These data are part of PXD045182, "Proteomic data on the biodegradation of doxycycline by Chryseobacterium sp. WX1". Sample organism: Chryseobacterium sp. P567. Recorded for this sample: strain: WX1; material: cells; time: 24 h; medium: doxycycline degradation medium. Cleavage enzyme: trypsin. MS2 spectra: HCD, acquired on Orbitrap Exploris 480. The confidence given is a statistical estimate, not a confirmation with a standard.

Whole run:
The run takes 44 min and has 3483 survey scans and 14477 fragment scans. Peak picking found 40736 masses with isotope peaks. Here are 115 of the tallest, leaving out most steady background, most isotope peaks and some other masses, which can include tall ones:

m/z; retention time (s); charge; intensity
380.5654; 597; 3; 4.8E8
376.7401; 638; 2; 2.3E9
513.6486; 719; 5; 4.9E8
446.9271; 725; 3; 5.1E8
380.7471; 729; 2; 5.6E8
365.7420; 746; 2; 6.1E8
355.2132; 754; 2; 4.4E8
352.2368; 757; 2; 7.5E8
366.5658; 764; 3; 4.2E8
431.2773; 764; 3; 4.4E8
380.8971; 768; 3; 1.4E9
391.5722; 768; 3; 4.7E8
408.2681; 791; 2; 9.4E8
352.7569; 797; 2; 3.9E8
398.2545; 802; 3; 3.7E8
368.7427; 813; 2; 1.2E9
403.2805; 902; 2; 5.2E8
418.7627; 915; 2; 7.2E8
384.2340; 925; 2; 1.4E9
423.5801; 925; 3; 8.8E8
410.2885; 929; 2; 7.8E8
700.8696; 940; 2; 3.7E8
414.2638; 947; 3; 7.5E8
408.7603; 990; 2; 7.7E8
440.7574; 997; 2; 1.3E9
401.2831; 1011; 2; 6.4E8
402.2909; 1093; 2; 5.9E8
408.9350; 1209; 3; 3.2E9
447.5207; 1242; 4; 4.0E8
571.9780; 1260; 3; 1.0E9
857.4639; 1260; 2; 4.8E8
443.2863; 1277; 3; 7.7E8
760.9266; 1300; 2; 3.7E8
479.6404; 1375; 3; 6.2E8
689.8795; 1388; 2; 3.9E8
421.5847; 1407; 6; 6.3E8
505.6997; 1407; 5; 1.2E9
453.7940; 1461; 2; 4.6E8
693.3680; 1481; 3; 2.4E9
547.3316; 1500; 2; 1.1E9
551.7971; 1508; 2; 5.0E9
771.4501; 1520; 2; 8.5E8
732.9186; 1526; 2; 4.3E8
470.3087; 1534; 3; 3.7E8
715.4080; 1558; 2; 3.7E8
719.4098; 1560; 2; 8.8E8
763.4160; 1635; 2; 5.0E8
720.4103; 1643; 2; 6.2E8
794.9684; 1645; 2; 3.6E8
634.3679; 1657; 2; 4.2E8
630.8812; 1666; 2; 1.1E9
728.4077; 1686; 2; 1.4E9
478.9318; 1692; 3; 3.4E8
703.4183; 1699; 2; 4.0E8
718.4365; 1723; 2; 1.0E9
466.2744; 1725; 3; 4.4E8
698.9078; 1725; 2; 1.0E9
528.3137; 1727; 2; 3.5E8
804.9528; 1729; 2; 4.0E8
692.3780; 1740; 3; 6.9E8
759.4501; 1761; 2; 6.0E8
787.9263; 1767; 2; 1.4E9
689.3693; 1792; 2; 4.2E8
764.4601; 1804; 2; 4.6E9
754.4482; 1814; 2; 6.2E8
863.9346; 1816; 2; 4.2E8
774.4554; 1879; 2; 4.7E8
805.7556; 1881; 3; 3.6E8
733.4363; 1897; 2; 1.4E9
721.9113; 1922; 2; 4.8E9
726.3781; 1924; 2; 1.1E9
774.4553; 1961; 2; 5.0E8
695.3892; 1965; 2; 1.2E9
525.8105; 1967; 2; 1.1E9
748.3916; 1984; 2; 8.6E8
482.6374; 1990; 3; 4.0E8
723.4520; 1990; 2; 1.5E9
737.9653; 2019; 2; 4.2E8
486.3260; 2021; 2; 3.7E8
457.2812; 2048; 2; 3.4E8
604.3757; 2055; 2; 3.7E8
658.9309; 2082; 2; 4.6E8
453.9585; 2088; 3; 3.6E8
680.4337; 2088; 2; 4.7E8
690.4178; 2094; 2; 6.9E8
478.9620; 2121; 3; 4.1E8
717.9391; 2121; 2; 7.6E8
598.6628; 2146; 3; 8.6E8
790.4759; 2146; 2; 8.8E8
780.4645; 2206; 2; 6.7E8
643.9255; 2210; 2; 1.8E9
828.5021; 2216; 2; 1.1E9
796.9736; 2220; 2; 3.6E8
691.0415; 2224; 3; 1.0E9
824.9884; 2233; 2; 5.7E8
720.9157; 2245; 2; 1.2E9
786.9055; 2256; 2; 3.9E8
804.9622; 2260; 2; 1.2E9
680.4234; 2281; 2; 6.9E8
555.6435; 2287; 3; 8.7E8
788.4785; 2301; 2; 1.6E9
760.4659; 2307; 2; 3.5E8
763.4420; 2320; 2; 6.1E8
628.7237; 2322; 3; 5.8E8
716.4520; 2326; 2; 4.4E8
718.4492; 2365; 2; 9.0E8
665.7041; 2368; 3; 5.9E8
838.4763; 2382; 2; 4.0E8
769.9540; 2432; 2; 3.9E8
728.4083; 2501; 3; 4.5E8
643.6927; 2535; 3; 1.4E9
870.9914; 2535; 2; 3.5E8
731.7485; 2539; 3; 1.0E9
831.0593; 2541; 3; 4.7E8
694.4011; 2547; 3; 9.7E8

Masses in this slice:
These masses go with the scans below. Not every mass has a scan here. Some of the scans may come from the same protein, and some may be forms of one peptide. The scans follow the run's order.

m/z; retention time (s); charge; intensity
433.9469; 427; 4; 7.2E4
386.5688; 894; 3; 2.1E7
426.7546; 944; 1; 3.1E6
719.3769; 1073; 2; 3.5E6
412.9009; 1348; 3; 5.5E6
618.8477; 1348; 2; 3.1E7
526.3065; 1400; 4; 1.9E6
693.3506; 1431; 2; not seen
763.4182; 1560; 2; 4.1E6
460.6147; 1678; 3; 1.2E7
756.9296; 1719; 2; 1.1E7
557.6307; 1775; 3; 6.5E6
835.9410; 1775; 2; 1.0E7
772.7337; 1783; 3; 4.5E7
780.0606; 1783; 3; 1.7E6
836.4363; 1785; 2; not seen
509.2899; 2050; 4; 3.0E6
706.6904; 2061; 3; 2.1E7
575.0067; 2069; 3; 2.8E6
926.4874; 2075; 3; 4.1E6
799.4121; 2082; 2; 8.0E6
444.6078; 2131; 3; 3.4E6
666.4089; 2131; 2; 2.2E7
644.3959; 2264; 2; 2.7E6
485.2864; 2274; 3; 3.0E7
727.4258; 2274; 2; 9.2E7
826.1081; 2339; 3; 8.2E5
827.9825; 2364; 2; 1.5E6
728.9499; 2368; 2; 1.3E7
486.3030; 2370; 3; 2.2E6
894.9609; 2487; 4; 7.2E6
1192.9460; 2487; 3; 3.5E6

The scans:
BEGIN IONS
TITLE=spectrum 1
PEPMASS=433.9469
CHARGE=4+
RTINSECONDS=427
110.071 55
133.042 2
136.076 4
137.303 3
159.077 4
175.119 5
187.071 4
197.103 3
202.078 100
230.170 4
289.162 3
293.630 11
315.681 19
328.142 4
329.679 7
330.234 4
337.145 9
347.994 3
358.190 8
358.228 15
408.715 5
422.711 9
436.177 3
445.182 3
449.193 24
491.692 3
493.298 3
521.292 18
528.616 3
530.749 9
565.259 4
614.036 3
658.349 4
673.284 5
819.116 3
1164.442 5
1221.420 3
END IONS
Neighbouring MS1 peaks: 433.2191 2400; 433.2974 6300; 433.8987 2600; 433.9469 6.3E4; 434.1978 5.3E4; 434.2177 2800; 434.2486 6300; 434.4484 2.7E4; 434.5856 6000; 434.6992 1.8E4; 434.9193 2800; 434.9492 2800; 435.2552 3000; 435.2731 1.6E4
Sequence: (+229.16)-QYHGETDSHC(+57.02)NR (0.99)
Source protein: Triosephosphate isomerase (tpiA, A0A4U8VS84, Chryseobacterium indologenes)
Fragment annotation: 110.071 (immonium H); 449.193 (y3); 521.292 (b2); 358.228 (b1); 293.630 (y4 2+); 337.145 (y5 2+); 422.711 (b5 2+); 530.749 (b7 2+); 358.190 (b4 2+); 329.679 (b3 2+); 175.119 (y1); 673.284 (y5); 330.234 (a1); 328.142 (y5-H2O 2+); 159.077 (internal GE-CO); 565.259 (b8-H2O 2+); 230.170 (tag ion); 136.076 (immonium Y); 187.071 (internal GE); 658.349 (b3); 445.182 (y7 2+); 436.177 (y7-H2O 2+); 493.298 (a2); 289.162 (y2); 133.042 (immonium C(cam))

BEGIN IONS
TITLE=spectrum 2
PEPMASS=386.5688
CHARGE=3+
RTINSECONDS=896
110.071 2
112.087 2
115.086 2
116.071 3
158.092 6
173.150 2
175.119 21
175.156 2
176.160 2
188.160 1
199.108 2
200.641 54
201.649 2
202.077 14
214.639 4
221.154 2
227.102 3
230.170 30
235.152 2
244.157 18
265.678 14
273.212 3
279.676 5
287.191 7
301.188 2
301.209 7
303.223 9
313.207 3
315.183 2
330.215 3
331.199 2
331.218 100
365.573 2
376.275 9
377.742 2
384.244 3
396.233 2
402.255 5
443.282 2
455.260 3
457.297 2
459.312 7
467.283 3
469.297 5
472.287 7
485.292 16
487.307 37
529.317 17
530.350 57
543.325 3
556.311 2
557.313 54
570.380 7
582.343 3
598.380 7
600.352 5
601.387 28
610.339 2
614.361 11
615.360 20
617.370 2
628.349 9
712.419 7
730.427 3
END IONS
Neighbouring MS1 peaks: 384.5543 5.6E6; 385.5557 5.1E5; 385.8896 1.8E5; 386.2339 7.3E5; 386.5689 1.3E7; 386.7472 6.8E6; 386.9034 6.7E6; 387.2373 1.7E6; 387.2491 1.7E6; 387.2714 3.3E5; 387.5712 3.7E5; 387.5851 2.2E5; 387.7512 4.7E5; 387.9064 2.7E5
Sequence: (+229.16)-TPEAAT(-18.01)K(+229.16) (0.90)
Source protein: M3 family peptidase (EU348_13950, A0A411DPH5, Chryseobacterium indologenes)
Fragment annotation: 331.218 (b1); 530.350 (y3); 557.313 (b3); 230.170 (tag ion); 601.387 (y4); 529.317 (a3); 265.678 (y3 2+); 376.275 (y1); 303.223 (a1); 628.349 (b4); 712.419 (y5-H2O); 459.312 (y2); 600.352 (a4); 227.102 (internal PE); 730.427 (y5); 199.108 (internal PE-CO); 610.339 (b4-H2O); 221.154 (y2-H2O 2+)

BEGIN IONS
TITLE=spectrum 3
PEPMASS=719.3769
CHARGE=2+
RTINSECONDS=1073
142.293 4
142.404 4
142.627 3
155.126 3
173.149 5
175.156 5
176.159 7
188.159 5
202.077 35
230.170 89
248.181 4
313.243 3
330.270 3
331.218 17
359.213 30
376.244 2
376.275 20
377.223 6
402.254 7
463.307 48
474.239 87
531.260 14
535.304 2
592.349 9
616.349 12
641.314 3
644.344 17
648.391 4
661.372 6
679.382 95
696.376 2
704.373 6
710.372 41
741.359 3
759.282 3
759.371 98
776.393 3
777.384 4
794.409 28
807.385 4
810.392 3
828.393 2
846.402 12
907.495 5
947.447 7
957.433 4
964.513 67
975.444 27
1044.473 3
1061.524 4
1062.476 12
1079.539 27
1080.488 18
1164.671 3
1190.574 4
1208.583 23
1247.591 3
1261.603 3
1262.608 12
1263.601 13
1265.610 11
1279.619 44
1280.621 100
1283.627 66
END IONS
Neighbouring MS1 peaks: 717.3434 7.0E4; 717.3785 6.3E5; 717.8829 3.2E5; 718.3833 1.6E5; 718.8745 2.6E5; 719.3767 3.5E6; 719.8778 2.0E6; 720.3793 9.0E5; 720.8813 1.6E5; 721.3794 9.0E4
Sequence: (+229.16)-EDGLDSESK(+229.16) (0.99)
Source protein: M3 family peptidase (EU348_13950, A0A411DPH5, Chryseobacterium indologenes)
Fragment annotation: 759.371 (b5); 679.382 (y4); 230.170 (tag ion); 474.239 (b2); 964.513 (y7); 463.307 (y2); 710.372 (parent-H2O 2+); 359.213 (b1); 794.409 (y5); 975.444 (b7); 1079.539 (y8); 376.275 (y1); 644.344 (b4); 331.218 (a1); 531.260 (b3); 1062.476 (b8); 616.349 (a4); 846.402 (b6); 592.349 (y3); 947.447 (a7); 661.372 (y4-H2O); 907.495 (y6); 777.384 (y5-NH3); 957.433 (b7-H2O); 1061.524 (y8-H2O); 741.359 (b5-H2O); 1044.473 (b8-H2O); 776.393 (y5-H2O); 828.393 (b6-H2O)

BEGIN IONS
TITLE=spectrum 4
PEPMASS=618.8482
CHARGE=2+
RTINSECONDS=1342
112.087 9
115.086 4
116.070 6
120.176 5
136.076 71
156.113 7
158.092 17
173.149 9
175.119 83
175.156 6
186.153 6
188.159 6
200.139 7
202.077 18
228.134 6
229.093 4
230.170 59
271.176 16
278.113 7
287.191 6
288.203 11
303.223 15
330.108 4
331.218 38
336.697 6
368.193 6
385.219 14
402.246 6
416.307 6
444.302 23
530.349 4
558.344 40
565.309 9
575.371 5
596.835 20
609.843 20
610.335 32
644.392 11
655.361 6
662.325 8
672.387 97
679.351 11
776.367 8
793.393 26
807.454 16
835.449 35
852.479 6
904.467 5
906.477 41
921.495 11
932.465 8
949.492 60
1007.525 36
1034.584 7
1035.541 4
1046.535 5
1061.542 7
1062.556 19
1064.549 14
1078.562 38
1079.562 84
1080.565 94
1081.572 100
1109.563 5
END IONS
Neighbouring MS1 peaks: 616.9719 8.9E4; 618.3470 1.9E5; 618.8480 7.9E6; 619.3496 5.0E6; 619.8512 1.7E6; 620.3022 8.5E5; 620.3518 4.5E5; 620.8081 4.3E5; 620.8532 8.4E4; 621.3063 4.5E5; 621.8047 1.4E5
Sequence: (+229.16)-TLNNYNLR (0.99)
Source protein: FMN-binding glutamate synthase family protein (EU348_14945, A0A411DQ19, Chryseobacterium indologenes)
Fragment annotation: 672.387 (b4); 175.119 (y1); 136.076 (immonium Y); 949.492 (b6); 230.170 (tag ion); 906.477 (y7); 558.344 (b3); 331.218 (b1); 835.449 (b5); 610.335 (parent-NH3 2+); 793.393 (y6); 444.302 (b2); 609.843 (parent-H2O 2+); 158.092 (y1-NH3); 807.454 (a5); 271.176 (y2-NH3); 303.223 (a1); 385.219 (y3-NH3); 679.351 (y5); 288.203 (y2); 644.392 (a4); 921.495 (a6); 112.087 (immonium R-NH3); 565.309 (y4); 662.325 (y5-NH3); 776.367 (y6-NH3); 932.465 (b6-NH3); 200.139 (internal LN-CO); 278.113 (internal NY); 228.134 (internal LN); 416.307 (a2); 655.361 (b4-NH3); 402.246 (y3); 530.349 (a3); 229.093 (internal NN)

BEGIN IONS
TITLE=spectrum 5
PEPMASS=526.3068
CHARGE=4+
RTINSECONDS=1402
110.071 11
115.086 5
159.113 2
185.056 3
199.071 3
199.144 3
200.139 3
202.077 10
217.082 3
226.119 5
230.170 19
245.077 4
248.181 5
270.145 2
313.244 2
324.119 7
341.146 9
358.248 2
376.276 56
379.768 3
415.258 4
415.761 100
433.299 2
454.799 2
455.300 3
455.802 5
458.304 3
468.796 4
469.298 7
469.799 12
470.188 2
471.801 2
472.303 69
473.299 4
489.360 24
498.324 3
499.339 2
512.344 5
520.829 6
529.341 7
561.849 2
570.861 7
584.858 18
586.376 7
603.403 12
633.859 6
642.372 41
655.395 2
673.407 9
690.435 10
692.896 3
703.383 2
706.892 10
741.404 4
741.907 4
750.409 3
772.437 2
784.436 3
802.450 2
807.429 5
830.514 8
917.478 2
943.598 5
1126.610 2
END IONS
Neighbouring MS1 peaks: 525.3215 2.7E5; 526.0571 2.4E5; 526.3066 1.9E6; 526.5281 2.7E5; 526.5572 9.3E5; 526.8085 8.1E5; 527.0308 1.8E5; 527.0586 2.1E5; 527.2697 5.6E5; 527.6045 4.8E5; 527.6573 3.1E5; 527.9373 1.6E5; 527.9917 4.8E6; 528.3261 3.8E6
Sequence: (+229.16)-K(+229.16)QDLPQDESNLK(+229.16) (0.99)
Source protein: HTH cro/C1-type domain-containing protein (EU348_12830, A0A411DNR7, Chryseobacterium indologenes)
Fragment annotation: 415.761 (b3 2+); 472.303 (b4 2+); 376.276 (y1); 642.372 (b7 2+); 489.360 (y2); 230.170 (tag ion); 584.858 (b6 2+); 603.403 (y3); 706.892 (b8 2+); 690.435 (y4); 673.407 (y4-NH3); 341.146 (internal PQD); 830.514 (b3); 586.376 (y3-NH3); 633.859 (b7-NH3 2+); 520.829 (b5 2+); 943.598 (b4); 226.119 (internal PQ); 807.429 (b10 2+); 245.077 (internal DE); 741.907 (b9-H2O 2+ iso1); 741.404 (b9-H2O 2+); 217.082 (internal ES); 750.409 (b9 2+); 199.071 (internal ES-H2O); 917.478 (y6-NH3); 358.248 (b2 2+); 802.450 (y5-NH3); 470.188 (internal PQDE)

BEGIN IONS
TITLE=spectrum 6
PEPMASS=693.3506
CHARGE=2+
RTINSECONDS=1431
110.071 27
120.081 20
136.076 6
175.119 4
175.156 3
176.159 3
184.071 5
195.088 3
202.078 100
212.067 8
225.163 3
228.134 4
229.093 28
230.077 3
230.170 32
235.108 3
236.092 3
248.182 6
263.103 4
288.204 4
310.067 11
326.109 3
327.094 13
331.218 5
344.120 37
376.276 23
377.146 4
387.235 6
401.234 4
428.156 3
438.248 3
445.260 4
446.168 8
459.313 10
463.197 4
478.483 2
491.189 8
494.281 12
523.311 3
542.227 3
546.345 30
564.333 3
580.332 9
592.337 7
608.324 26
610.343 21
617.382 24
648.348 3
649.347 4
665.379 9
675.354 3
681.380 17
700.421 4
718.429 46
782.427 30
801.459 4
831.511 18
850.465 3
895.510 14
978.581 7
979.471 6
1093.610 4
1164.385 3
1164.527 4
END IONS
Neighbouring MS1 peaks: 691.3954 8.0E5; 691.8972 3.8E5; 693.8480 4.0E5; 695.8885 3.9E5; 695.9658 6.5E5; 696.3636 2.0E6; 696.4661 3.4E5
Sequence: unassigned

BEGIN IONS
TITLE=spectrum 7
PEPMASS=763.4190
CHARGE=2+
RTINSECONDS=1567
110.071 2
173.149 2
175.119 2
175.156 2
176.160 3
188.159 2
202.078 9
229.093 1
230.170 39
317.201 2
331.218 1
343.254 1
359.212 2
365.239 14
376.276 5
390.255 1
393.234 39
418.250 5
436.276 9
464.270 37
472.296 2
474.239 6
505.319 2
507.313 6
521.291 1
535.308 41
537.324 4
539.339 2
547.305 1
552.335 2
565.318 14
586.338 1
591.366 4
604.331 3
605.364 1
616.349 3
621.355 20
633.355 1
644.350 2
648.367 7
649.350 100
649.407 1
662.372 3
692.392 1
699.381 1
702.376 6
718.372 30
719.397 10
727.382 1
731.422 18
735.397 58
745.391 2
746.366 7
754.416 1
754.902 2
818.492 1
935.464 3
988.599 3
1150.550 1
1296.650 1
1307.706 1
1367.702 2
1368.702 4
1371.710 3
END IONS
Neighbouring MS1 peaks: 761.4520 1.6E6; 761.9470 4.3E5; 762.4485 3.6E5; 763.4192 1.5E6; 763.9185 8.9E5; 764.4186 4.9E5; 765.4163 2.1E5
Sequence: (+229.16)-LENSFDSQK(+229.16) (0.90)
Source protein: histidine kinase (EU348_05780, A0A411DK31, Chryseobacterium indologenes)
Fragment annotation: 230.170 (tag ion); 376.276 (y1); 591.366 (y3); 935.464 (b6); 754.902 (parent-NH3 2+); 472.296 (b2); 754.416 (parent-H2O 2+); 343.254 (b1); 1150.550 (b8); 586.338 (b3)

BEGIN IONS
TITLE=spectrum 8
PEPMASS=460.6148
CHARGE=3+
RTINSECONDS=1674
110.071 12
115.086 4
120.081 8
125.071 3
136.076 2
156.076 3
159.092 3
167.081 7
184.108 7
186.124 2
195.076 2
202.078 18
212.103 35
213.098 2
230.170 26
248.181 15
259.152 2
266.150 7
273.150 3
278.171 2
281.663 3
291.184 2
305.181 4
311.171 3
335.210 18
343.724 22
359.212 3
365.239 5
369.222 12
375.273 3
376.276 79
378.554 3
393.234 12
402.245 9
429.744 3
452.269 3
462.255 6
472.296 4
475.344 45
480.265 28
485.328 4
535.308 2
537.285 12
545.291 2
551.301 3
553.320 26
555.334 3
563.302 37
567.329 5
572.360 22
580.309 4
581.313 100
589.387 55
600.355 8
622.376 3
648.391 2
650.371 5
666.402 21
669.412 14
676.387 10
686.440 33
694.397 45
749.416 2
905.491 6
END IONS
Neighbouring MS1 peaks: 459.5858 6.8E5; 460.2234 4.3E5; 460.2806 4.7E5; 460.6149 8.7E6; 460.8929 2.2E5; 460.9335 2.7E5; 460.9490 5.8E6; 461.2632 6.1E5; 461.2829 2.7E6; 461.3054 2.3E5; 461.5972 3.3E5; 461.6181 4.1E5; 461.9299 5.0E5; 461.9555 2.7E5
Sequence: (+229.16)-YSTLPNVK(+229.16) (0.99)
Source protein: FMN-binding glutamate synthase family protein (EU348_14945, A0A411DQ19, Chryseobacterium indologenes)
Fragment annotation: 581.313 (b3); 376.276 (y1); 589.387 (y3); 475.344 (y2); 694.397 (b4); 563.302 (b3-H2O); 212.103 (internal PN); 686.440 (y4); 480.265 (b2); 553.320 (a3); 230.170 (tag ion); 572.360 (y3-NH3); 343.724 (y4 2+); 666.402 (a4); 335.210 (y4-NH3 2+); 669.412 (y4-NH3); 393.234 (b1); 676.387 (b4-H2O); 184.108 (internal PN-CO); 462.255 (b2-H2O); 905.491 (b6); 365.239 (a1); 311.171 (internal PNV); 452.269 (a2); 136.076 (immonium Y)

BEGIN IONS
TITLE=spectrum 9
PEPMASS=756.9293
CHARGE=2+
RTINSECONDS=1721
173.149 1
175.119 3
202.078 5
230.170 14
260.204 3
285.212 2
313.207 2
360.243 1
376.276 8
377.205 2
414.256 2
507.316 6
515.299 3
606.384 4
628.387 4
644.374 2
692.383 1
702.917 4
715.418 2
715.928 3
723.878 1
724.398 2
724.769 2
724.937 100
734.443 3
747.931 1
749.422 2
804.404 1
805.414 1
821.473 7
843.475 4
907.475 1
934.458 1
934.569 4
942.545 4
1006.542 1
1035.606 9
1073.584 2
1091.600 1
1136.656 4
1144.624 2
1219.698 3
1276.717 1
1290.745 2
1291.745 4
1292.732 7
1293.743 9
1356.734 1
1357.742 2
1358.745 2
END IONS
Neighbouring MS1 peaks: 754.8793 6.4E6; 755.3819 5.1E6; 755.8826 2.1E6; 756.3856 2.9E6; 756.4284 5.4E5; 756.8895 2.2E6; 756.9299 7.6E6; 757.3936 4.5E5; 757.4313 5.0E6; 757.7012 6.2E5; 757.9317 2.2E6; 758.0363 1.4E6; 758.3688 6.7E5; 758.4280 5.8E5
Sequence: (+229.16)-M(+15.99)TTLSQVMK(+229.16) (0.99)
Source protein: Phosphoribosylpyrophosphate synthetase (EU348_19715, A0A411DSE5, Chryseobacterium indologenes)
Fragment annotation: 230.170 (tag ion); 1035.606 (y7); 376.276 (y1); 821.473 (y5); 507.316 (y2); 1136.656 (y8); 942.545 (b7-CH4SO); 843.475 (b6-CH4SO); 606.384 (y3); 628.387 (b4-CH4SO); 734.443 (y4); 515.299 (b3-CH4SO); 1073.584 (b8-CH4SO); 715.418 (b5-CH4SO); 377.205 (b1); 414.256 (b2-CH4SO); 907.475 (b6); 747.931 (parent-H2O 2+); 1006.542 (b7); 692.383 (b4)

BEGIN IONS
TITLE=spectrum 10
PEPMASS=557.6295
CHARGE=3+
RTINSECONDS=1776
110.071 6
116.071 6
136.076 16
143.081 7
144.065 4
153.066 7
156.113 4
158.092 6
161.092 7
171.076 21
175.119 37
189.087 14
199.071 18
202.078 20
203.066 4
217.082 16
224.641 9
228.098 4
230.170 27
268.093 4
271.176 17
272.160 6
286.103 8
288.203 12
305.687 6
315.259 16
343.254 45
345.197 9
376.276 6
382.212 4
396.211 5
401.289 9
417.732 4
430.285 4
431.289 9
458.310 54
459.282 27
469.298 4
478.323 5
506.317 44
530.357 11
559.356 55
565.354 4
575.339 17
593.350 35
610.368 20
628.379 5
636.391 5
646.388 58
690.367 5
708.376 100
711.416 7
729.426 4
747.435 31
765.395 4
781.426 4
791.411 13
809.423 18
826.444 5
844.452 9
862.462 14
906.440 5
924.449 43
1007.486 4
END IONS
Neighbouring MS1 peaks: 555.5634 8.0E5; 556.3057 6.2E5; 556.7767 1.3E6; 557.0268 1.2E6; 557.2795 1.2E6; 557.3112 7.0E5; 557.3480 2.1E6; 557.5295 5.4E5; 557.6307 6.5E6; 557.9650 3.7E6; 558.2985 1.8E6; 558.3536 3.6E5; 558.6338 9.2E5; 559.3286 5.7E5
Sequence: (+229.16)-IYSDTDTSTGLLR (0.99)
Source protein: Amino acid permease (EU348_00015, A0A411DH13, Chryseobacterium indologenes)
Fragment annotation: 708.376 (b4); 646.388 (y6); 559.356 (y5); 458.310 (y4); 343.254 (b1); 506.317 (b2); 924.449 (b6); 175.119 (y1); 593.350 (b3); 747.435 (y7); 230.170 (tag ion); 171.076 (internal TS-H2O); 809.423 (b5); 199.071 (internal DT-H2O); 575.339 (b3-H2O); 271.176 (y2-NH3); 217.082 (internal DT); 315.259 (a1); 136.076 (immonium Y); 189.087 (internal TS); 862.462 (y8); 791.411 (b5-H2O); 288.203 (y2); 401.289 (y3); 844.452 (y8-H2O); 161.092 (internal TS-CO); 272.160 (internal TGL); 158.092 (y1-NH3); 906.440 (b6-H2O); 690.367 (b4-H2O); 478.323 (a2); 628.379 (y6-H2O); 203.066 (internal SD); 1007.486 (b7-H2O); 565.354 (a3); 729.426 (y7-H2O); 781.426 (a5)

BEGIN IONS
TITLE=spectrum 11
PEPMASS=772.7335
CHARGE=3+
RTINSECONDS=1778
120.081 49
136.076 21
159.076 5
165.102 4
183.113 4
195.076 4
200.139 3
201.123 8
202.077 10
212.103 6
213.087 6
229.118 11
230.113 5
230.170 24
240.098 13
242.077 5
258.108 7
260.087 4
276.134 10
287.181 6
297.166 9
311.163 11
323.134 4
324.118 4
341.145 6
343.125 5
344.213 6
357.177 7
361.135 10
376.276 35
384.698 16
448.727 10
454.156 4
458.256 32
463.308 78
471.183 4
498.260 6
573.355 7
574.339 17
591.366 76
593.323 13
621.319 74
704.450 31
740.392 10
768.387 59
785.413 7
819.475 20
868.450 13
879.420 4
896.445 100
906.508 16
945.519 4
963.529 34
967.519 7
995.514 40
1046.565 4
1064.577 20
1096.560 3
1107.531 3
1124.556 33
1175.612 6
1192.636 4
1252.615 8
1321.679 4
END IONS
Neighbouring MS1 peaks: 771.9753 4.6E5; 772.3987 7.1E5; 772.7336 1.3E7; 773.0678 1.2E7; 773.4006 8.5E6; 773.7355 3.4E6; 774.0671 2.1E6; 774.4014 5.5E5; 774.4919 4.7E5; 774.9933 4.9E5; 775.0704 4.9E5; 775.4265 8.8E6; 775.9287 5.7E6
Sequence: (+229.16)-NNYFQVEQTGSDIQSK(+229.16) (0.99)
Source protein: Amidinotransferase (EU348_12095, A0A411DND2, Chryseobacterium indologenes)
Fragment annotation: 896.445 (b5); 463.308 (y2); 591.366 (y3); 621.319 (b3); 768.387 (b4); 120.081 (immonium F); 995.514 (b6); 376.276 (y1); 963.529 (y7); 1124.556 (b7); 458.256 (b2); 704.450 (y4); 230.170 (tag ion); 136.076 (immonium Y); 1064.577 (y8); 819.475 (y5); 574.339 (y3-NH3); 906.508 (y6); 868.450 (a5); 593.323 (a3); 240.098 (internal EQ-H2O); 229.118 (internal VE); 276.134 (internal FQ); 740.392 (a4); 361.135 (internal TGSD); 1252.615 (b8); 201.123 (internal VE-CO); 573.355 (y3-H2O); 967.519 (a6); 357.177 (internal QVE); 258.108 (internal EQ); 344.213 (b1); 212.103 (internal QT-H2O); 287.181 (y3-H2O 2+); 1175.612 (y9-NH3); 159.076 (internal TG); 242.077 (internal GSD-H2O); 230.113 (internal QT); 945.519 (y7-H2O); 1192.636 (y9); 260.087 (internal GSD); 1321.679 (y10); 879.420 (b5-NH3); 1046.565 (y8-H2O); 1096.560 (a7); 1107.531 (b7-NH3)

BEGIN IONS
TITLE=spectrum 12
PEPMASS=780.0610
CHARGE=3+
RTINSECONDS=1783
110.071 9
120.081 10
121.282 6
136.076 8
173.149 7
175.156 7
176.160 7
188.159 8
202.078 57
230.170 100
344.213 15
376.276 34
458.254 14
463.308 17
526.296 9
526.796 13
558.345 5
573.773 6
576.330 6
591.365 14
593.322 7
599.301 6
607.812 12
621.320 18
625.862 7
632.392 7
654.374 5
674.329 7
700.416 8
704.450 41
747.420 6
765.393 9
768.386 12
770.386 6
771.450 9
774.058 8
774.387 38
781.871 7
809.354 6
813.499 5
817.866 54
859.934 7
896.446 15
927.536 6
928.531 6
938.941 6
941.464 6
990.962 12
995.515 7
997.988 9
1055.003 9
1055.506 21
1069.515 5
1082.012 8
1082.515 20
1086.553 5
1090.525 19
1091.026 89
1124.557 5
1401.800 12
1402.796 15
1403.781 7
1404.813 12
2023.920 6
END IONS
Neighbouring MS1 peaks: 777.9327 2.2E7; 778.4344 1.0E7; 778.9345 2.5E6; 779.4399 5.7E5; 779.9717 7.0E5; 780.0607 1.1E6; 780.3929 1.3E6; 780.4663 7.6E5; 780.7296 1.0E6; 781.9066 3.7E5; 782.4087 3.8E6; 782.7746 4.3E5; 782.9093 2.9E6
Sequence: no confident match

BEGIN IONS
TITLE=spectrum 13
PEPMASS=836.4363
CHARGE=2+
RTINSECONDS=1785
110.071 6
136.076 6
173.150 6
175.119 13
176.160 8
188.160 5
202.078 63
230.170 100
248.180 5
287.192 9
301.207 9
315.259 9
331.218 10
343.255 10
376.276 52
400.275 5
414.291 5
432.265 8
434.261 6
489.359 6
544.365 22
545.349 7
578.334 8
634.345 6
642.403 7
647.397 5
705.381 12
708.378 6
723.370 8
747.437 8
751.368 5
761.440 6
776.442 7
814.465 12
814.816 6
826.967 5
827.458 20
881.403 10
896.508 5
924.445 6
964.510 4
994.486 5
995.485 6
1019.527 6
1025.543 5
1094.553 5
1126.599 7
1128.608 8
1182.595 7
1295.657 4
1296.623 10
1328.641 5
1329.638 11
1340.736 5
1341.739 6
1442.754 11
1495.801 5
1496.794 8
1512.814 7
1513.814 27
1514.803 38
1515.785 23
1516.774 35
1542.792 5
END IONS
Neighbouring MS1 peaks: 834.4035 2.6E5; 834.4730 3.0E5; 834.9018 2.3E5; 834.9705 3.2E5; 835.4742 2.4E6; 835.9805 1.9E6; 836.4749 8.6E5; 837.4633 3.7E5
Sequence: (+229.16)-IYSDTDTSTGLLR isolated at M+1 (0.35)
Source protein: Amino acid permease (EU348_00015, A0A411DH13, Chryseobacterium indologenes), if the peptide is right
Fragment annotation: 230.170 (tag ion); 175.119 (y1); 1329.638 (y12 iso1); 343.255 (b1); 315.259 (a1); 747.437 (y7); 924.445 (b6); 708.378 (b4); 136.076 (immonium Y); 1328.641 (y12)

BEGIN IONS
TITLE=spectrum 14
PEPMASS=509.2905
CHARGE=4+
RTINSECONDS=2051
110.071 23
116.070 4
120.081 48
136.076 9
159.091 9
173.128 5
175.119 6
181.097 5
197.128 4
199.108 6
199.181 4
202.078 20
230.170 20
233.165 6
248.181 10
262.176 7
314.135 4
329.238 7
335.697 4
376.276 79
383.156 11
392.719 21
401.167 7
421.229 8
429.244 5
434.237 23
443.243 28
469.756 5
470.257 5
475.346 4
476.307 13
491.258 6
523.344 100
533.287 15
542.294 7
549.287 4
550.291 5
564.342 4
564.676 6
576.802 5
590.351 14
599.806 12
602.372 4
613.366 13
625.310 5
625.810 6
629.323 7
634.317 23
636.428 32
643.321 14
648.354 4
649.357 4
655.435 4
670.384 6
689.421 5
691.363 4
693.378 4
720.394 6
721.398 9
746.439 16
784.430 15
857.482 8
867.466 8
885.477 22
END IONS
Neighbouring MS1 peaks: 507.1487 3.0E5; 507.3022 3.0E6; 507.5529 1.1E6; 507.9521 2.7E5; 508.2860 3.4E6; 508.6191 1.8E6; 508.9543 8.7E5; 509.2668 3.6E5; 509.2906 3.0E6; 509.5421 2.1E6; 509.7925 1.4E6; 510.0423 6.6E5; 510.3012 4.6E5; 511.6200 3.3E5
Sequence: (+229.16)-VFHGNTPTN(+0.98)SILFK(+229.16) (0.98)
Source protein: Glucose-6-phosphate isomerase (pgi, A0AAD1DVF8, Chryseobacterium indologenes)
Fragment annotation: 523.344 (y2); 376.276 (y1); 120.081 (immonium F); 636.428 (y3); 443.243 (b6 2+); 110.071 (immonium H); 434.237 (b6-H2O 2+); 634.317 (b10-H2O 2+); 885.477 (b6); 392.719 (b5 2+); 230.170 (tag ion); 784.430 (b5); 533.287 (b8-H2O 2+); 643.321 (b10 2+); 613.366 (b3); 476.307 (b2); 599.806 (b9 2+); 867.466 (b6-H2O); 857.482 (a6); 401.167 (internal PTN(+0.98)S); 262.176 (y2 2+); 542.294 (b8 2+); 329.238 (b1); 199.108 (internal TP); 670.384 (b4); 181.097 (internal TP-H2O); 335.697 (b4 2+); 314.135 (internal PTN(+0.98))

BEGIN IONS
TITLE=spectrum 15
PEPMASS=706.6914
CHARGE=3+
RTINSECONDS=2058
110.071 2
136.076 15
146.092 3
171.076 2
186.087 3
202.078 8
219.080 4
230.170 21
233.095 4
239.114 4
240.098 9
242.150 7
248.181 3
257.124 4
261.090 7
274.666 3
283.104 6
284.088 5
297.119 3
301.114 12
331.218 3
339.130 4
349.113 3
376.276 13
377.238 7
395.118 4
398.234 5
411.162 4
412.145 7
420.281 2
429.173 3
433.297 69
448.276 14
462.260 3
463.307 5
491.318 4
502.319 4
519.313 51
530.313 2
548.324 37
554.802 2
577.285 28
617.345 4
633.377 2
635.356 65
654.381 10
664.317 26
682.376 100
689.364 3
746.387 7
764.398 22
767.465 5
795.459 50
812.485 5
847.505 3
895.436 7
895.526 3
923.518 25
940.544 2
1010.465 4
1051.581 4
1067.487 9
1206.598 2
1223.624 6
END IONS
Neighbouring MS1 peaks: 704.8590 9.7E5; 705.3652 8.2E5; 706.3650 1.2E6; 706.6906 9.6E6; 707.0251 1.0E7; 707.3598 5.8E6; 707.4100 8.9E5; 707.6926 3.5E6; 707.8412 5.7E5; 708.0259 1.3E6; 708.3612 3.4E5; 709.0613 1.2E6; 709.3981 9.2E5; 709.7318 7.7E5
Sequence: (+229.16)-FAAYLQQGDMESN(+0.98)GK(+229.16) (0.99)
Source protein: Glucose-6-phosphate isomerase (pgi, A0AAD1DVF8, Chryseobacterium indologenes)
Fragment annotation: 682.376 (b4); 433.297 (y2); 635.356 (y4); 519.313 (b3); 795.459 (b5); 548.324 (y3); 923.518 (b6); 764.398 (y5); 230.170 (tag ion); 136.076 (immonium Y); 448.276 (b2); 376.276 (y1); 301.114 (internal QGD); 654.381 (a4); 1067.487 (y8); 377.238 (b1); 746.387 (y5-H2O); 261.090 (internal ME); 242.150 (internal LQ); 895.436 (y6); 1223.624 (b9); 767.465 (a5); 617.345 (y4-H2O); 257.124 (internal QQ); 1051.581 (b7); 1010.465 (y7); 233.095 (internal ME-CO); 491.318 (a3); 186.087 (internal QG); 895.526 (a6); 429.173 (internal QQGD); 274.666 (y3 2+); 1206.598 (b9-NH3); 530.313 (y3-H2O); 420.281 (a2)

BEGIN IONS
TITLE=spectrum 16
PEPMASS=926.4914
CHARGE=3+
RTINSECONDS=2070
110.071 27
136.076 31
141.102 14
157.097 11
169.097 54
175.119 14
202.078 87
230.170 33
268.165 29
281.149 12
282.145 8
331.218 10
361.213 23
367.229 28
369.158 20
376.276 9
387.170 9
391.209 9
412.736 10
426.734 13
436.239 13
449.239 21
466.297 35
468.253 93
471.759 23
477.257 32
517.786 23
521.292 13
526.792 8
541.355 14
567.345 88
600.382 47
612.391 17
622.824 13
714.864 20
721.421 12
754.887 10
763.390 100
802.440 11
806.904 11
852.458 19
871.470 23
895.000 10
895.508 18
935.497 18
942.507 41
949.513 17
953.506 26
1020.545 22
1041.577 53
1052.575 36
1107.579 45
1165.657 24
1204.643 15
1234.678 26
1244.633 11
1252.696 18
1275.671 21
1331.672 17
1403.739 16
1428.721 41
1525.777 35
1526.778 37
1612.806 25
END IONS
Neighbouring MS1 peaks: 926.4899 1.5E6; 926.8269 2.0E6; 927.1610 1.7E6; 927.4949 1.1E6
Sequence: (+229.16)-HVTPGMTVISPPSHSAFSDAAGLLR (0.99)
Source protein: FMN-binding glutamate synthase family protein (EU348_14945, A0A411DQ19, Chryseobacterium indologenes)
Fragment annotation: 763.390 (y15 2+); 468.253 (b7-H2O 2+); 567.345 (b3); 600.382 (y6); 1107.579 (y11); 1428.721 (y14); 1526.778 (y15 iso1); 1052.575 (b8); 1525.777 (y15); 466.297 (b2); 230.170 (tag ion); 477.257 (b7 2+); 367.229 (b1); 110.071 (immonium H); 953.506 (b7); 1234.678 (b10-H2O); 1612.806 (y16); 1165.657 (b9); 361.213 (b5 2+); 517.786 (b8-H2O 2+); 1020.545 (y10); 714.864 (y14 2+); 852.458 (b6); 1252.696 (b10); 935.497 (b7-H2O); 949.513 (y9); 1331.672 (y13); 175.119 (y1); 622.824 (y12 2+); 426.734 (b6 2+); 721.421 (b5); 802.440 (y8); 1244.633 (y12); 806.904 (y16 2+); 387.170 (internal TPGM); 526.792 (b8 2+); 282.145 (internal SPP)

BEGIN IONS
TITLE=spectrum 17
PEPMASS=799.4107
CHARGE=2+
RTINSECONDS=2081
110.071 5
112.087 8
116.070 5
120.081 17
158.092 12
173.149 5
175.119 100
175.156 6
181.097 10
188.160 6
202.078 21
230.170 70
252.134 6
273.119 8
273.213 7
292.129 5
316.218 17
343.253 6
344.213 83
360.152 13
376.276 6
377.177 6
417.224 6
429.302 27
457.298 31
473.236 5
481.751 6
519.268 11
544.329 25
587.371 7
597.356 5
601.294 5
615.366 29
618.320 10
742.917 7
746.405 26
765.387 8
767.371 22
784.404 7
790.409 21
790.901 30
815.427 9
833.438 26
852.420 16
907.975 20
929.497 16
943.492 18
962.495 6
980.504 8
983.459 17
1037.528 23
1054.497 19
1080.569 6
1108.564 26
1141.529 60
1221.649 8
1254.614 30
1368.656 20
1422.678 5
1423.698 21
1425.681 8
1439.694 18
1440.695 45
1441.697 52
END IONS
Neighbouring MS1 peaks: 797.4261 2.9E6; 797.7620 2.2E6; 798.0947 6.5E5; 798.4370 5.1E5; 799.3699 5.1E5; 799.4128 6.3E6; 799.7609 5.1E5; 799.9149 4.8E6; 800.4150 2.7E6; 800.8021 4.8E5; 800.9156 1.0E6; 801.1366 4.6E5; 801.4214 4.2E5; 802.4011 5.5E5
Sequence: (+229.16)-NISAMSFGALSDR (0.99)
Source protein: FMN-binding glutamate synthase family protein (EU348_14945, A0A411DQ19, Chryseobacterium indologenes)
Fragment annotation: 175.119 (y1); 344.213 (b1); 230.170 (tag ion); 1141.529 (y11); 457.298 (b2); 1254.614 (y12); 790.901 (parent-NH3 2+); 615.366 (b4); 429.302 (a2); 833.438 (b6); 1108.564 (b9); 746.405 (b5); 544.329 (b3); 1037.528 (b8); 1423.698 (b12); 790.409 (parent-H2O 2+); 1054.497 (y10); 120.081 (immonium F); 983.459 (y9); 316.218 (a1); 852.420 (y8); 360.152 (y3-NH3); 158.092 (y1-NH3); 618.320 (y6); 815.427 (b6-H2O); 1221.649 (b10); 273.119 (y2-NH3); 980.504 (b7); 112.087 (immonium R-NH3); 765.387 (y7); 587.371 (a4); 962.495 (b7-H2O); 377.177 (y3); 1080.569 (a9); 473.236 (y4-NH3); 292.129 (internal SFG); 597.356 (b4-H2O); 601.294 (y6-NH3)

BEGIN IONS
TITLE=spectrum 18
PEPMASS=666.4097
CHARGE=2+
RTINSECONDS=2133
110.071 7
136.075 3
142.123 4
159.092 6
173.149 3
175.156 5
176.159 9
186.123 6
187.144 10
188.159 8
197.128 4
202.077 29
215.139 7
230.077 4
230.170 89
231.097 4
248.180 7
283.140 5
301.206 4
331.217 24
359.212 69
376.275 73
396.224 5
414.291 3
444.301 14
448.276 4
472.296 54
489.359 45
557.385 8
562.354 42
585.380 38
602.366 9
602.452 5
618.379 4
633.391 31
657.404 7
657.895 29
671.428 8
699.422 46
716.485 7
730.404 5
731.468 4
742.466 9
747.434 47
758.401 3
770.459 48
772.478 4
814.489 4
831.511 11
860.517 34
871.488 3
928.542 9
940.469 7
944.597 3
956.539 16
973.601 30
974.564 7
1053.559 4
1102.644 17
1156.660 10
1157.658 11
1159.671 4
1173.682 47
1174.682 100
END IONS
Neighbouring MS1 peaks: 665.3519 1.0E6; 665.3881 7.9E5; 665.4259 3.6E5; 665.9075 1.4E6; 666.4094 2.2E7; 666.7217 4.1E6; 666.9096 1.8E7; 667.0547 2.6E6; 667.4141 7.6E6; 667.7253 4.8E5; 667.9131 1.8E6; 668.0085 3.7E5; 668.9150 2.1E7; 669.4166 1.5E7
Sequence: (+229.16)-ELLNAWK(+229.16) (0.99)
Source protein: Amino acid permease (EU348_00015, A0A411DH13, Chryseobacterium indologenes)
Fragment annotation: 230.170 (tag ion); 376.275 (y1); 359.212 (b1); 472.296 (b2); 770.459 (b5); 747.434 (y4); 699.422 (b4); 562.354 (y2); 585.380 (b3); 860.517 (y5); 633.391 (y3); 973.601 (y6); 657.895 (parent-NH3 2+); 331.217 (a1); 956.539 (b6); 444.301 (a2); 928.542 (a6); 742.466 (a5); 557.385 (a3); 671.428 (a4); 657.404 (parent-H2O 2+); 159.092 (immonium W); 730.404 (y4-NH3)

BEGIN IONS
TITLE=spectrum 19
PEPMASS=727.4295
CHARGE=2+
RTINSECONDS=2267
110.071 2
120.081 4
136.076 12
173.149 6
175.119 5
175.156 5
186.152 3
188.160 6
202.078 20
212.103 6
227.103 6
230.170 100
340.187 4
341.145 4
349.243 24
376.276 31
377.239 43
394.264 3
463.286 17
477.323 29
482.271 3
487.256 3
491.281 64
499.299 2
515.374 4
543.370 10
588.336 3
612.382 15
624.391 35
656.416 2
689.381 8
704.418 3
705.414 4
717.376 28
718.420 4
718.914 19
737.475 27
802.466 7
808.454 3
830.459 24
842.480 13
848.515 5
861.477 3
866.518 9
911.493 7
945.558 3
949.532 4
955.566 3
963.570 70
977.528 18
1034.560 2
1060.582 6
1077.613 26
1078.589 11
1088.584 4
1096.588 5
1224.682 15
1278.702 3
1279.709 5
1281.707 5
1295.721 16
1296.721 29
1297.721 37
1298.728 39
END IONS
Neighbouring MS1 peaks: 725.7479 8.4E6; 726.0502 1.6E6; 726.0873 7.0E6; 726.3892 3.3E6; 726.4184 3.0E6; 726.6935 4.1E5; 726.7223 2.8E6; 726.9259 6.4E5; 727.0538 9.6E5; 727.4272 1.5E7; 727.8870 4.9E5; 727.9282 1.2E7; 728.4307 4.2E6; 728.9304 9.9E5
Sequence: (+229.16)-FNPELFTK(+229.16) (0.99)
Source protein: FMN-binding glutamate synthase family protein (EU348_14945, A0A411DQ19, Chryseobacterium indologenes)
Fragment annotation: 230.170 (tag ion); 963.570 (y6); 491.281 (b2); 377.239 (b1); 624.391 (y3); 376.276 (y1); 477.323 (y2); 717.376 (b4); 737.475 (y4); 1077.613 (y7); 349.243 (a1); 830.459 (b5); 718.914 (parent-NH3 2+); 977.528 (b6); 463.286 (a2); 866.518 (y5); 689.381 (a4); 802.466 (a5); 227.103 (internal PE); 212.103 (internal NP); 848.515 (y5-H2O); 340.187 (internal PEL); 718.420 (parent-H2O 2+); 341.145 (internal NPE); 120.081 (immonium F); 949.532 (a6); 588.336 (b3); 945.558 (y6-H2O); 487.256 (internal PELF)

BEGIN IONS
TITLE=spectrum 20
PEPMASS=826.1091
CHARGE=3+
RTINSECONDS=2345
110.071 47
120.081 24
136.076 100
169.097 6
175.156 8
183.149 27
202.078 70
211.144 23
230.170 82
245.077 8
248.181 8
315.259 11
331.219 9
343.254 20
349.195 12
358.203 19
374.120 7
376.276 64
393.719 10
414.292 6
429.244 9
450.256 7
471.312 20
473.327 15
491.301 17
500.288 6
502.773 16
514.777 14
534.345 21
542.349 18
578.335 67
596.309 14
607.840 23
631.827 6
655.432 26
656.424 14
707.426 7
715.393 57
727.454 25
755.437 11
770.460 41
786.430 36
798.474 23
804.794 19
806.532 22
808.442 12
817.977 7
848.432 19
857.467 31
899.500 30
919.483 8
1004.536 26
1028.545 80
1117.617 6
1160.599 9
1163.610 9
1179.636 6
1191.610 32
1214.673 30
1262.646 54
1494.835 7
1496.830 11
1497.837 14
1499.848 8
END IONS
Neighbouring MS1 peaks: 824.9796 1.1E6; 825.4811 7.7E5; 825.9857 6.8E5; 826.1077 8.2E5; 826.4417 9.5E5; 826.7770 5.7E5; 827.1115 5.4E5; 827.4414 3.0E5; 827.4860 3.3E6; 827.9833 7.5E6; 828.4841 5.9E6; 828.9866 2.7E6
Sequence: (+229.16)-LQALDEEYAPIFAAHSDK(+229.16) (0.99)
Source protein: M3 family peptidase (EU348_13950, A0A411DPH5, Chryseobacterium indologenes)
Fragment annotation: 136.076 (immonium Y); 230.170 (tag ion); 1028.545 (b7); 578.335 (y3); 376.276 (y1); 715.393 (y4); 1262.646 (b9); 110.071 (immonium H); 770.460 (b5); 786.430 (y5); 1191.610 (b8); 857.467 (y6); 899.500 (b6); 1214.673 (y9); 183.149 (internal PI-CO); 655.432 (b4); 1004.536 (y7); 120.081 (immonium F); 607.840 (y9 2+); 211.144 (internal PI); 343.254 (b1); 471.312 (b2); 358.203 (y4 2+); 542.349 (b3); 491.301 (y2); 502.773 (y7 2+); 349.195 (y4-H2O 2+); 315.259 (a1); 393.719 (y5 2+); 1163.610 (a8); 245.077 (internal DE); 374.120 (internal DEE); 169.097 (internal AP); 500.288 (internal PIFAA); 1117.617 (y8)

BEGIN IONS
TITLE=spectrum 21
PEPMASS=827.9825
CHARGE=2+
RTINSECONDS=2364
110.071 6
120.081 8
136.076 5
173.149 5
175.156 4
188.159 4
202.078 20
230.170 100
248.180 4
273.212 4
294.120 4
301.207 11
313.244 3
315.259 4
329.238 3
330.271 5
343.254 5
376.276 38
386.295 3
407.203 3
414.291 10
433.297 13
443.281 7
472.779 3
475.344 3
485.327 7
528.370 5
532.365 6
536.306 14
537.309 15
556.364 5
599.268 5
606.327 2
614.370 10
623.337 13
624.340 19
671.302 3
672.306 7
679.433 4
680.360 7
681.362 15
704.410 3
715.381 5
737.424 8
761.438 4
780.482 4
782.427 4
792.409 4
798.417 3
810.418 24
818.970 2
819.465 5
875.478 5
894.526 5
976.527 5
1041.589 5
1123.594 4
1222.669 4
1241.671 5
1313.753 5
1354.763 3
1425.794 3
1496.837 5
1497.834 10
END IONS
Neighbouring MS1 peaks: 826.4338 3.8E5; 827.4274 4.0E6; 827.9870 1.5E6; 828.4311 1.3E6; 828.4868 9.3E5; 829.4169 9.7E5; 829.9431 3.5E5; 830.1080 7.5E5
Sequence: (+229.16)-ALAEFNTFVGK(+229.16) (0.99)
Source protein: Amidinotransferase (EU348_12095, A0A411DND2, Chryseobacterium indologenes)
Fragment annotation: 230.170 (tag ion); 376.276 (y1); 433.297 (y2); 301.207 (b1); 614.370 (b4); 414.291 (b2); 120.081 (immonium F); 485.327 (b3); 532.365 (y3); 1241.671 (y9); 1041.589 (y7); 976.527 (b7); 819.465 (parent-NH3 2+); 894.526 (y6); 875.478 (b6); 1123.594 (b8); 761.438 (b5); 273.212 (a1); 679.433 (y4); 780.482 (y5); 1222.669 (b9); 1354.763 (y10); 386.295 (a2); 818.970 (parent-H2O 2+)

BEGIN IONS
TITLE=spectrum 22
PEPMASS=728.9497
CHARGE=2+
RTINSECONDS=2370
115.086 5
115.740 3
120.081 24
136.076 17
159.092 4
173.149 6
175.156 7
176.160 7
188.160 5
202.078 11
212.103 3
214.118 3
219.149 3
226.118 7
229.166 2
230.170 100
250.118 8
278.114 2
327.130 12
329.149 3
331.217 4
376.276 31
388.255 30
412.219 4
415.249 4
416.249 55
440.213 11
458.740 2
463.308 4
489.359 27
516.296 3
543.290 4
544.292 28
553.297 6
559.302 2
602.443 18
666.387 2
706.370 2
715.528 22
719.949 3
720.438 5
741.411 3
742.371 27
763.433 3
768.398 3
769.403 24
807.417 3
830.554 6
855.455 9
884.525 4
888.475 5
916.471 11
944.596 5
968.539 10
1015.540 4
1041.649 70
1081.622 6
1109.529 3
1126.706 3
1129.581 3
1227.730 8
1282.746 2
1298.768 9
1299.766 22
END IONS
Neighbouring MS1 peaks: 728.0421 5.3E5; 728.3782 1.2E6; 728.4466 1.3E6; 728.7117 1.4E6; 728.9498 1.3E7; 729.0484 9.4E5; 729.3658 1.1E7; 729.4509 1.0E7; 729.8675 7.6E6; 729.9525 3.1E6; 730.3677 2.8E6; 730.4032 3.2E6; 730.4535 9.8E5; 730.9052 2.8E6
Sequence: (+229.16)-WPNDIILK(+229.16) (0.99)
Source protein: Biotin--[acetyl-CoA-carboxylase] ligase (EU348_17715, A0A411DRB1, Chryseobacterium indologenes)
Fragment annotation: 230.170 (tag ion); 1041.649 (y7); 416.249 (b1); 376.276 (y1); 388.255 (a1); 489.359 (y2); 742.371 (b4); 715.528 (y4); 602.443 (y3); 327.130 (internal PND); 440.213 (internal PNDI); 968.539 (b6); 855.455 (b5); 830.554 (y5); 553.297 (internal PNDII); 1081.622 (b7); 944.596 (y6); 720.438 (parent-NH3 2+); 159.092 (immonium W); 212.103 (internal PN); 719.949 (parent-H2O 2+)

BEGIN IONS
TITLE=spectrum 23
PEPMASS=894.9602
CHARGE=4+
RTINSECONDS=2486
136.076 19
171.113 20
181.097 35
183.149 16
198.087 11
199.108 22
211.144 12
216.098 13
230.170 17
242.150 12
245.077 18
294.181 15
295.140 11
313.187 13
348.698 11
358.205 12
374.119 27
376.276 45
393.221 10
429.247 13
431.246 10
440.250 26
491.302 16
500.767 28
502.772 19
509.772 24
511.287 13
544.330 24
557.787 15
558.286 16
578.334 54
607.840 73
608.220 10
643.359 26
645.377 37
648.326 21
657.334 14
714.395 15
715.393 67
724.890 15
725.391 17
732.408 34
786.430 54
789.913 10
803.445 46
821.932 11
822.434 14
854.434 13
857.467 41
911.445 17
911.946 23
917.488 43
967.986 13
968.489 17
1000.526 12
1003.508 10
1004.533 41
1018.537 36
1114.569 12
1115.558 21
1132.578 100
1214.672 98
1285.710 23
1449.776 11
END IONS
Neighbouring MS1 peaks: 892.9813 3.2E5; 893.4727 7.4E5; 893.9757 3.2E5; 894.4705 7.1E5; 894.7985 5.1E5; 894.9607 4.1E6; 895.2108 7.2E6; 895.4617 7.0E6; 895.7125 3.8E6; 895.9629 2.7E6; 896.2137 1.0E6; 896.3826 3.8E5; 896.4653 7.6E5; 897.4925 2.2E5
Compared with scan 20, this peptide measures about 1100.51 Da heavier. Shared peaks include scan 20's y3, y4, y5, y6, y7, y7 2+, y9 and y9 2+.
Sequence: (+229.16)-SNLTSANTNPTLQALDEEYAPIFAAHSDK(+229.16) (0.99)
Source protein: M3 family peptidase (EU348_13950, A0A411DPH5, Chryseobacterium indologenes)
Fragment annotation: 1132.578 (b9); 1214.672 (y9); 607.840 (y9 2+); 715.393 (y4); 578.334 (y3); 786.430 (y5); 803.445 (b6); 376.276 (y1); 917.488 (b7); 857.467 (y6); 1004.533 (y7); 645.377 (b4); 1018.537 (b8); 181.097 (internal PT-H2O); 732.408 (b5); 374.119 (internal DEE); 440.250 (internal PTLQ); 643.359 (y10 2+); 544.330 (b3); 911.946 (y14 2+ iso1); 1285.710 (y10); 199.108 (internal PT); 1115.558 (b9-NH3); 171.113 (internal PT-CO); 502.772 (y7 2+); 136.076 (immonium Y); 245.077 (internal DE); 725.391 (y11 2+ iso1); 230.170 (tag ion); 968.489 (y15 2+ iso1); 911.445 (y14 2+); 491.302 (y2); 183.149 (internal PI-CO); 714.395 (b5-H2O); 724.890 (y11 2+); 313.187 (internal LQA); 967.986 (y15 2+); 216.098 (internal NT); 511.287 (internal PTLQA); 429.247 (internal APIF); 242.150 (internal LQ); 1000.526 (b8-H2O); 1114.569 (b9-H2O); 211.144 (internal PI); 198.087 (internal NT-H2O); 431.246 (b2); 1003.508 (y16 2+)

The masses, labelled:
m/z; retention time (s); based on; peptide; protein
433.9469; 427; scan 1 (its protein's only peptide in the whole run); (+229.16)-QYHGETDSHC(+57.02)NR; tpiA (rests on one peptide)
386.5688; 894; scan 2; (+229.16)-TPEAAT(-18.01)K(+229.16); M3 family peptidase (A0A411DPH5)
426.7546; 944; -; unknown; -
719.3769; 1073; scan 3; (+229.16)-EDGLDSESK(+229.16); M3 family peptidase (A0A411DPH5)
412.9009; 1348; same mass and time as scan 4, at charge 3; (+229.16)-TLNNYNLR; FMN-binding glutamate synthase family protein (A0A411DQ19)
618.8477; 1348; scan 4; (+229.16)-TLNNYNLR; FMN-binding glutamate synthase family protein (A0A411DQ19)
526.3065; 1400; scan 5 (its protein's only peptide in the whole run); (+229.16)-K(+229.16)QDLPQDESNLK(+229.16); HTH cro/C1-type domain-containing protein (A0A411DNR7) (rests on one peptide)
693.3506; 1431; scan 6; unknown; -
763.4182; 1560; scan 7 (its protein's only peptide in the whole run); (+229.16)-LENSFDSQK(+229.16); histidine kinase (A0A411DK31) (rests on one peptide)
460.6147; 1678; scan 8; (+229.16)-YSTLPNVK(+229.16); FMN-binding glutamate synthase family protein (A0A411DQ19)
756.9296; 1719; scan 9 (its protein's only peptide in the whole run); (+229.16)-M(+15.99)TTLSQVMK(+229.16); Phosphoribosylpyrophosphate synthetase (A0A411DSE5) (rests on one peptide)
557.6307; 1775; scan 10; (+229.16)-IYSDTDTSTGLLR; Amino acid permease (A0A411DH13)
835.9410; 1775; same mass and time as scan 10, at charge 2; (+229.16)-IYSDTDTSTGLLR; Amino acid permease (A0A411DH13)
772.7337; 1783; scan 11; (+229.16)-NNYFQVEQTGSDIQSK(+229.16); Amidinotransferase (A0A411DND2)
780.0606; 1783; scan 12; unknown; -
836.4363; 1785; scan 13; (+229.16)-IYSDTDTSTGLLR isolated at M+1 (only a guess); Amino acid permease (A0A411DH13), if the peptide is right
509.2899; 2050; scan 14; (+229.16)-VFHGNTPTN(+0.98)SILFK(+229.16); pgi
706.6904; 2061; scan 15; (+229.16)-FAAYLQQGDMESN(+0.98)GK(+229.16); pgi
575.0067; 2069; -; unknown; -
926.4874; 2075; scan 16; (+229.16)-HVTPGMTVISPPSHSAFSDAAGLLR; FMN-binding glutamate synthase family protein (A0A411DQ19)
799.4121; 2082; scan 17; (+229.16)-NISAMSFGALSDR; FMN-binding glutamate synthase family protein (A0A411DQ19)
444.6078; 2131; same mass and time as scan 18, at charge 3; (+229.16)-ELLNAWK(+229.16); Amino acid permease (A0A411DH13)
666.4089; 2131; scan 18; (+229.16)-ELLNAWK(+229.16); Amino acid permease (A0A411DH13)
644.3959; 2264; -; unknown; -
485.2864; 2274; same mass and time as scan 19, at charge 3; (+229.16)-FNPELFTK(+229.16); FMN-binding glutamate synthase family protein (A0A411DQ19)
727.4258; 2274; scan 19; (+229.16)-FNPELFTK(+229.16); FMN-binding glutamate synthase family protein (A0A411DQ19)
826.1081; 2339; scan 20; (+229.16)-LQALDEEYAPIFAAHSDK(+229.16); M3 family peptidase (A0A411DPH5)
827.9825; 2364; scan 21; (+229.16)-ALAEFNTFVGK(+229.16); Amidinotransferase (A0A411DND2)
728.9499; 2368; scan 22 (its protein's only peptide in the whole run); (+229.16)-WPNDIILK(+229.16); Biotin--[acetyl-CoA-carboxylase] ligase (A0A411DRB1) (rests on one peptide)
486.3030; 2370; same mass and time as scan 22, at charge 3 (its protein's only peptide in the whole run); (+229.16)-WPNDIILK(+229.16); Biotin--[acetyl-CoA-carboxylase] ligase (A0A411DRB1) (rests on one peptide)
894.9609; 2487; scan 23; (+229.16)-SNLTSANTNPTLQALDEEYAPIFAAHSDK(+229.16); M3 family peptidase (A0A411DPH5)
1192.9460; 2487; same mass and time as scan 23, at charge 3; (+229.16)-SNLTSANTNPTLQALDEEYAPIFAAHSDK(+229.16); M3 family peptidase (A0A411DPH5)

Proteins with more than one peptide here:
- Scans 2, 3, 20 and 23: 4 peptides of M3 family peptidase (EU348_13950, A0A411DPH5, Chryseobacterium indologenes). These scans cover residues 113-141, 157-165 and 325-331 of its 713 residues.
- Scans 4, 8, 16, 17 and 19: 5 peptides of FMN-binding glutamate synthase family protein (EU348_14945, A0A411DQ19, Chryseobacterium indologenes). These scans cover residues 154-166, 217-232, 264-288 and 365-372 of its 505 residues.
- Scans 10 and 18: 2 peptides of Amino acid permease (EU348_00015, A0A411DH13, Chryseobacterium indologenes). These scans cover residues 9-21 and 160-166 of its 560 residues. Scan 13 may belong here too.
- Scans 11 and 21: 2 peptides of Amidinotransferase (EU348_12095, A0A411DND2, Chryseobacterium indologenes). These scans cover residues 24-50 of its 307 residues.
- Scans 14 and 15: 2 peptides of Glucose-6-phosphate isomerase (pgi, A0AAD1DVF8, Chryseobacterium indologenes). These scans cover residues 343-357 and 460-473 of its 547 residues.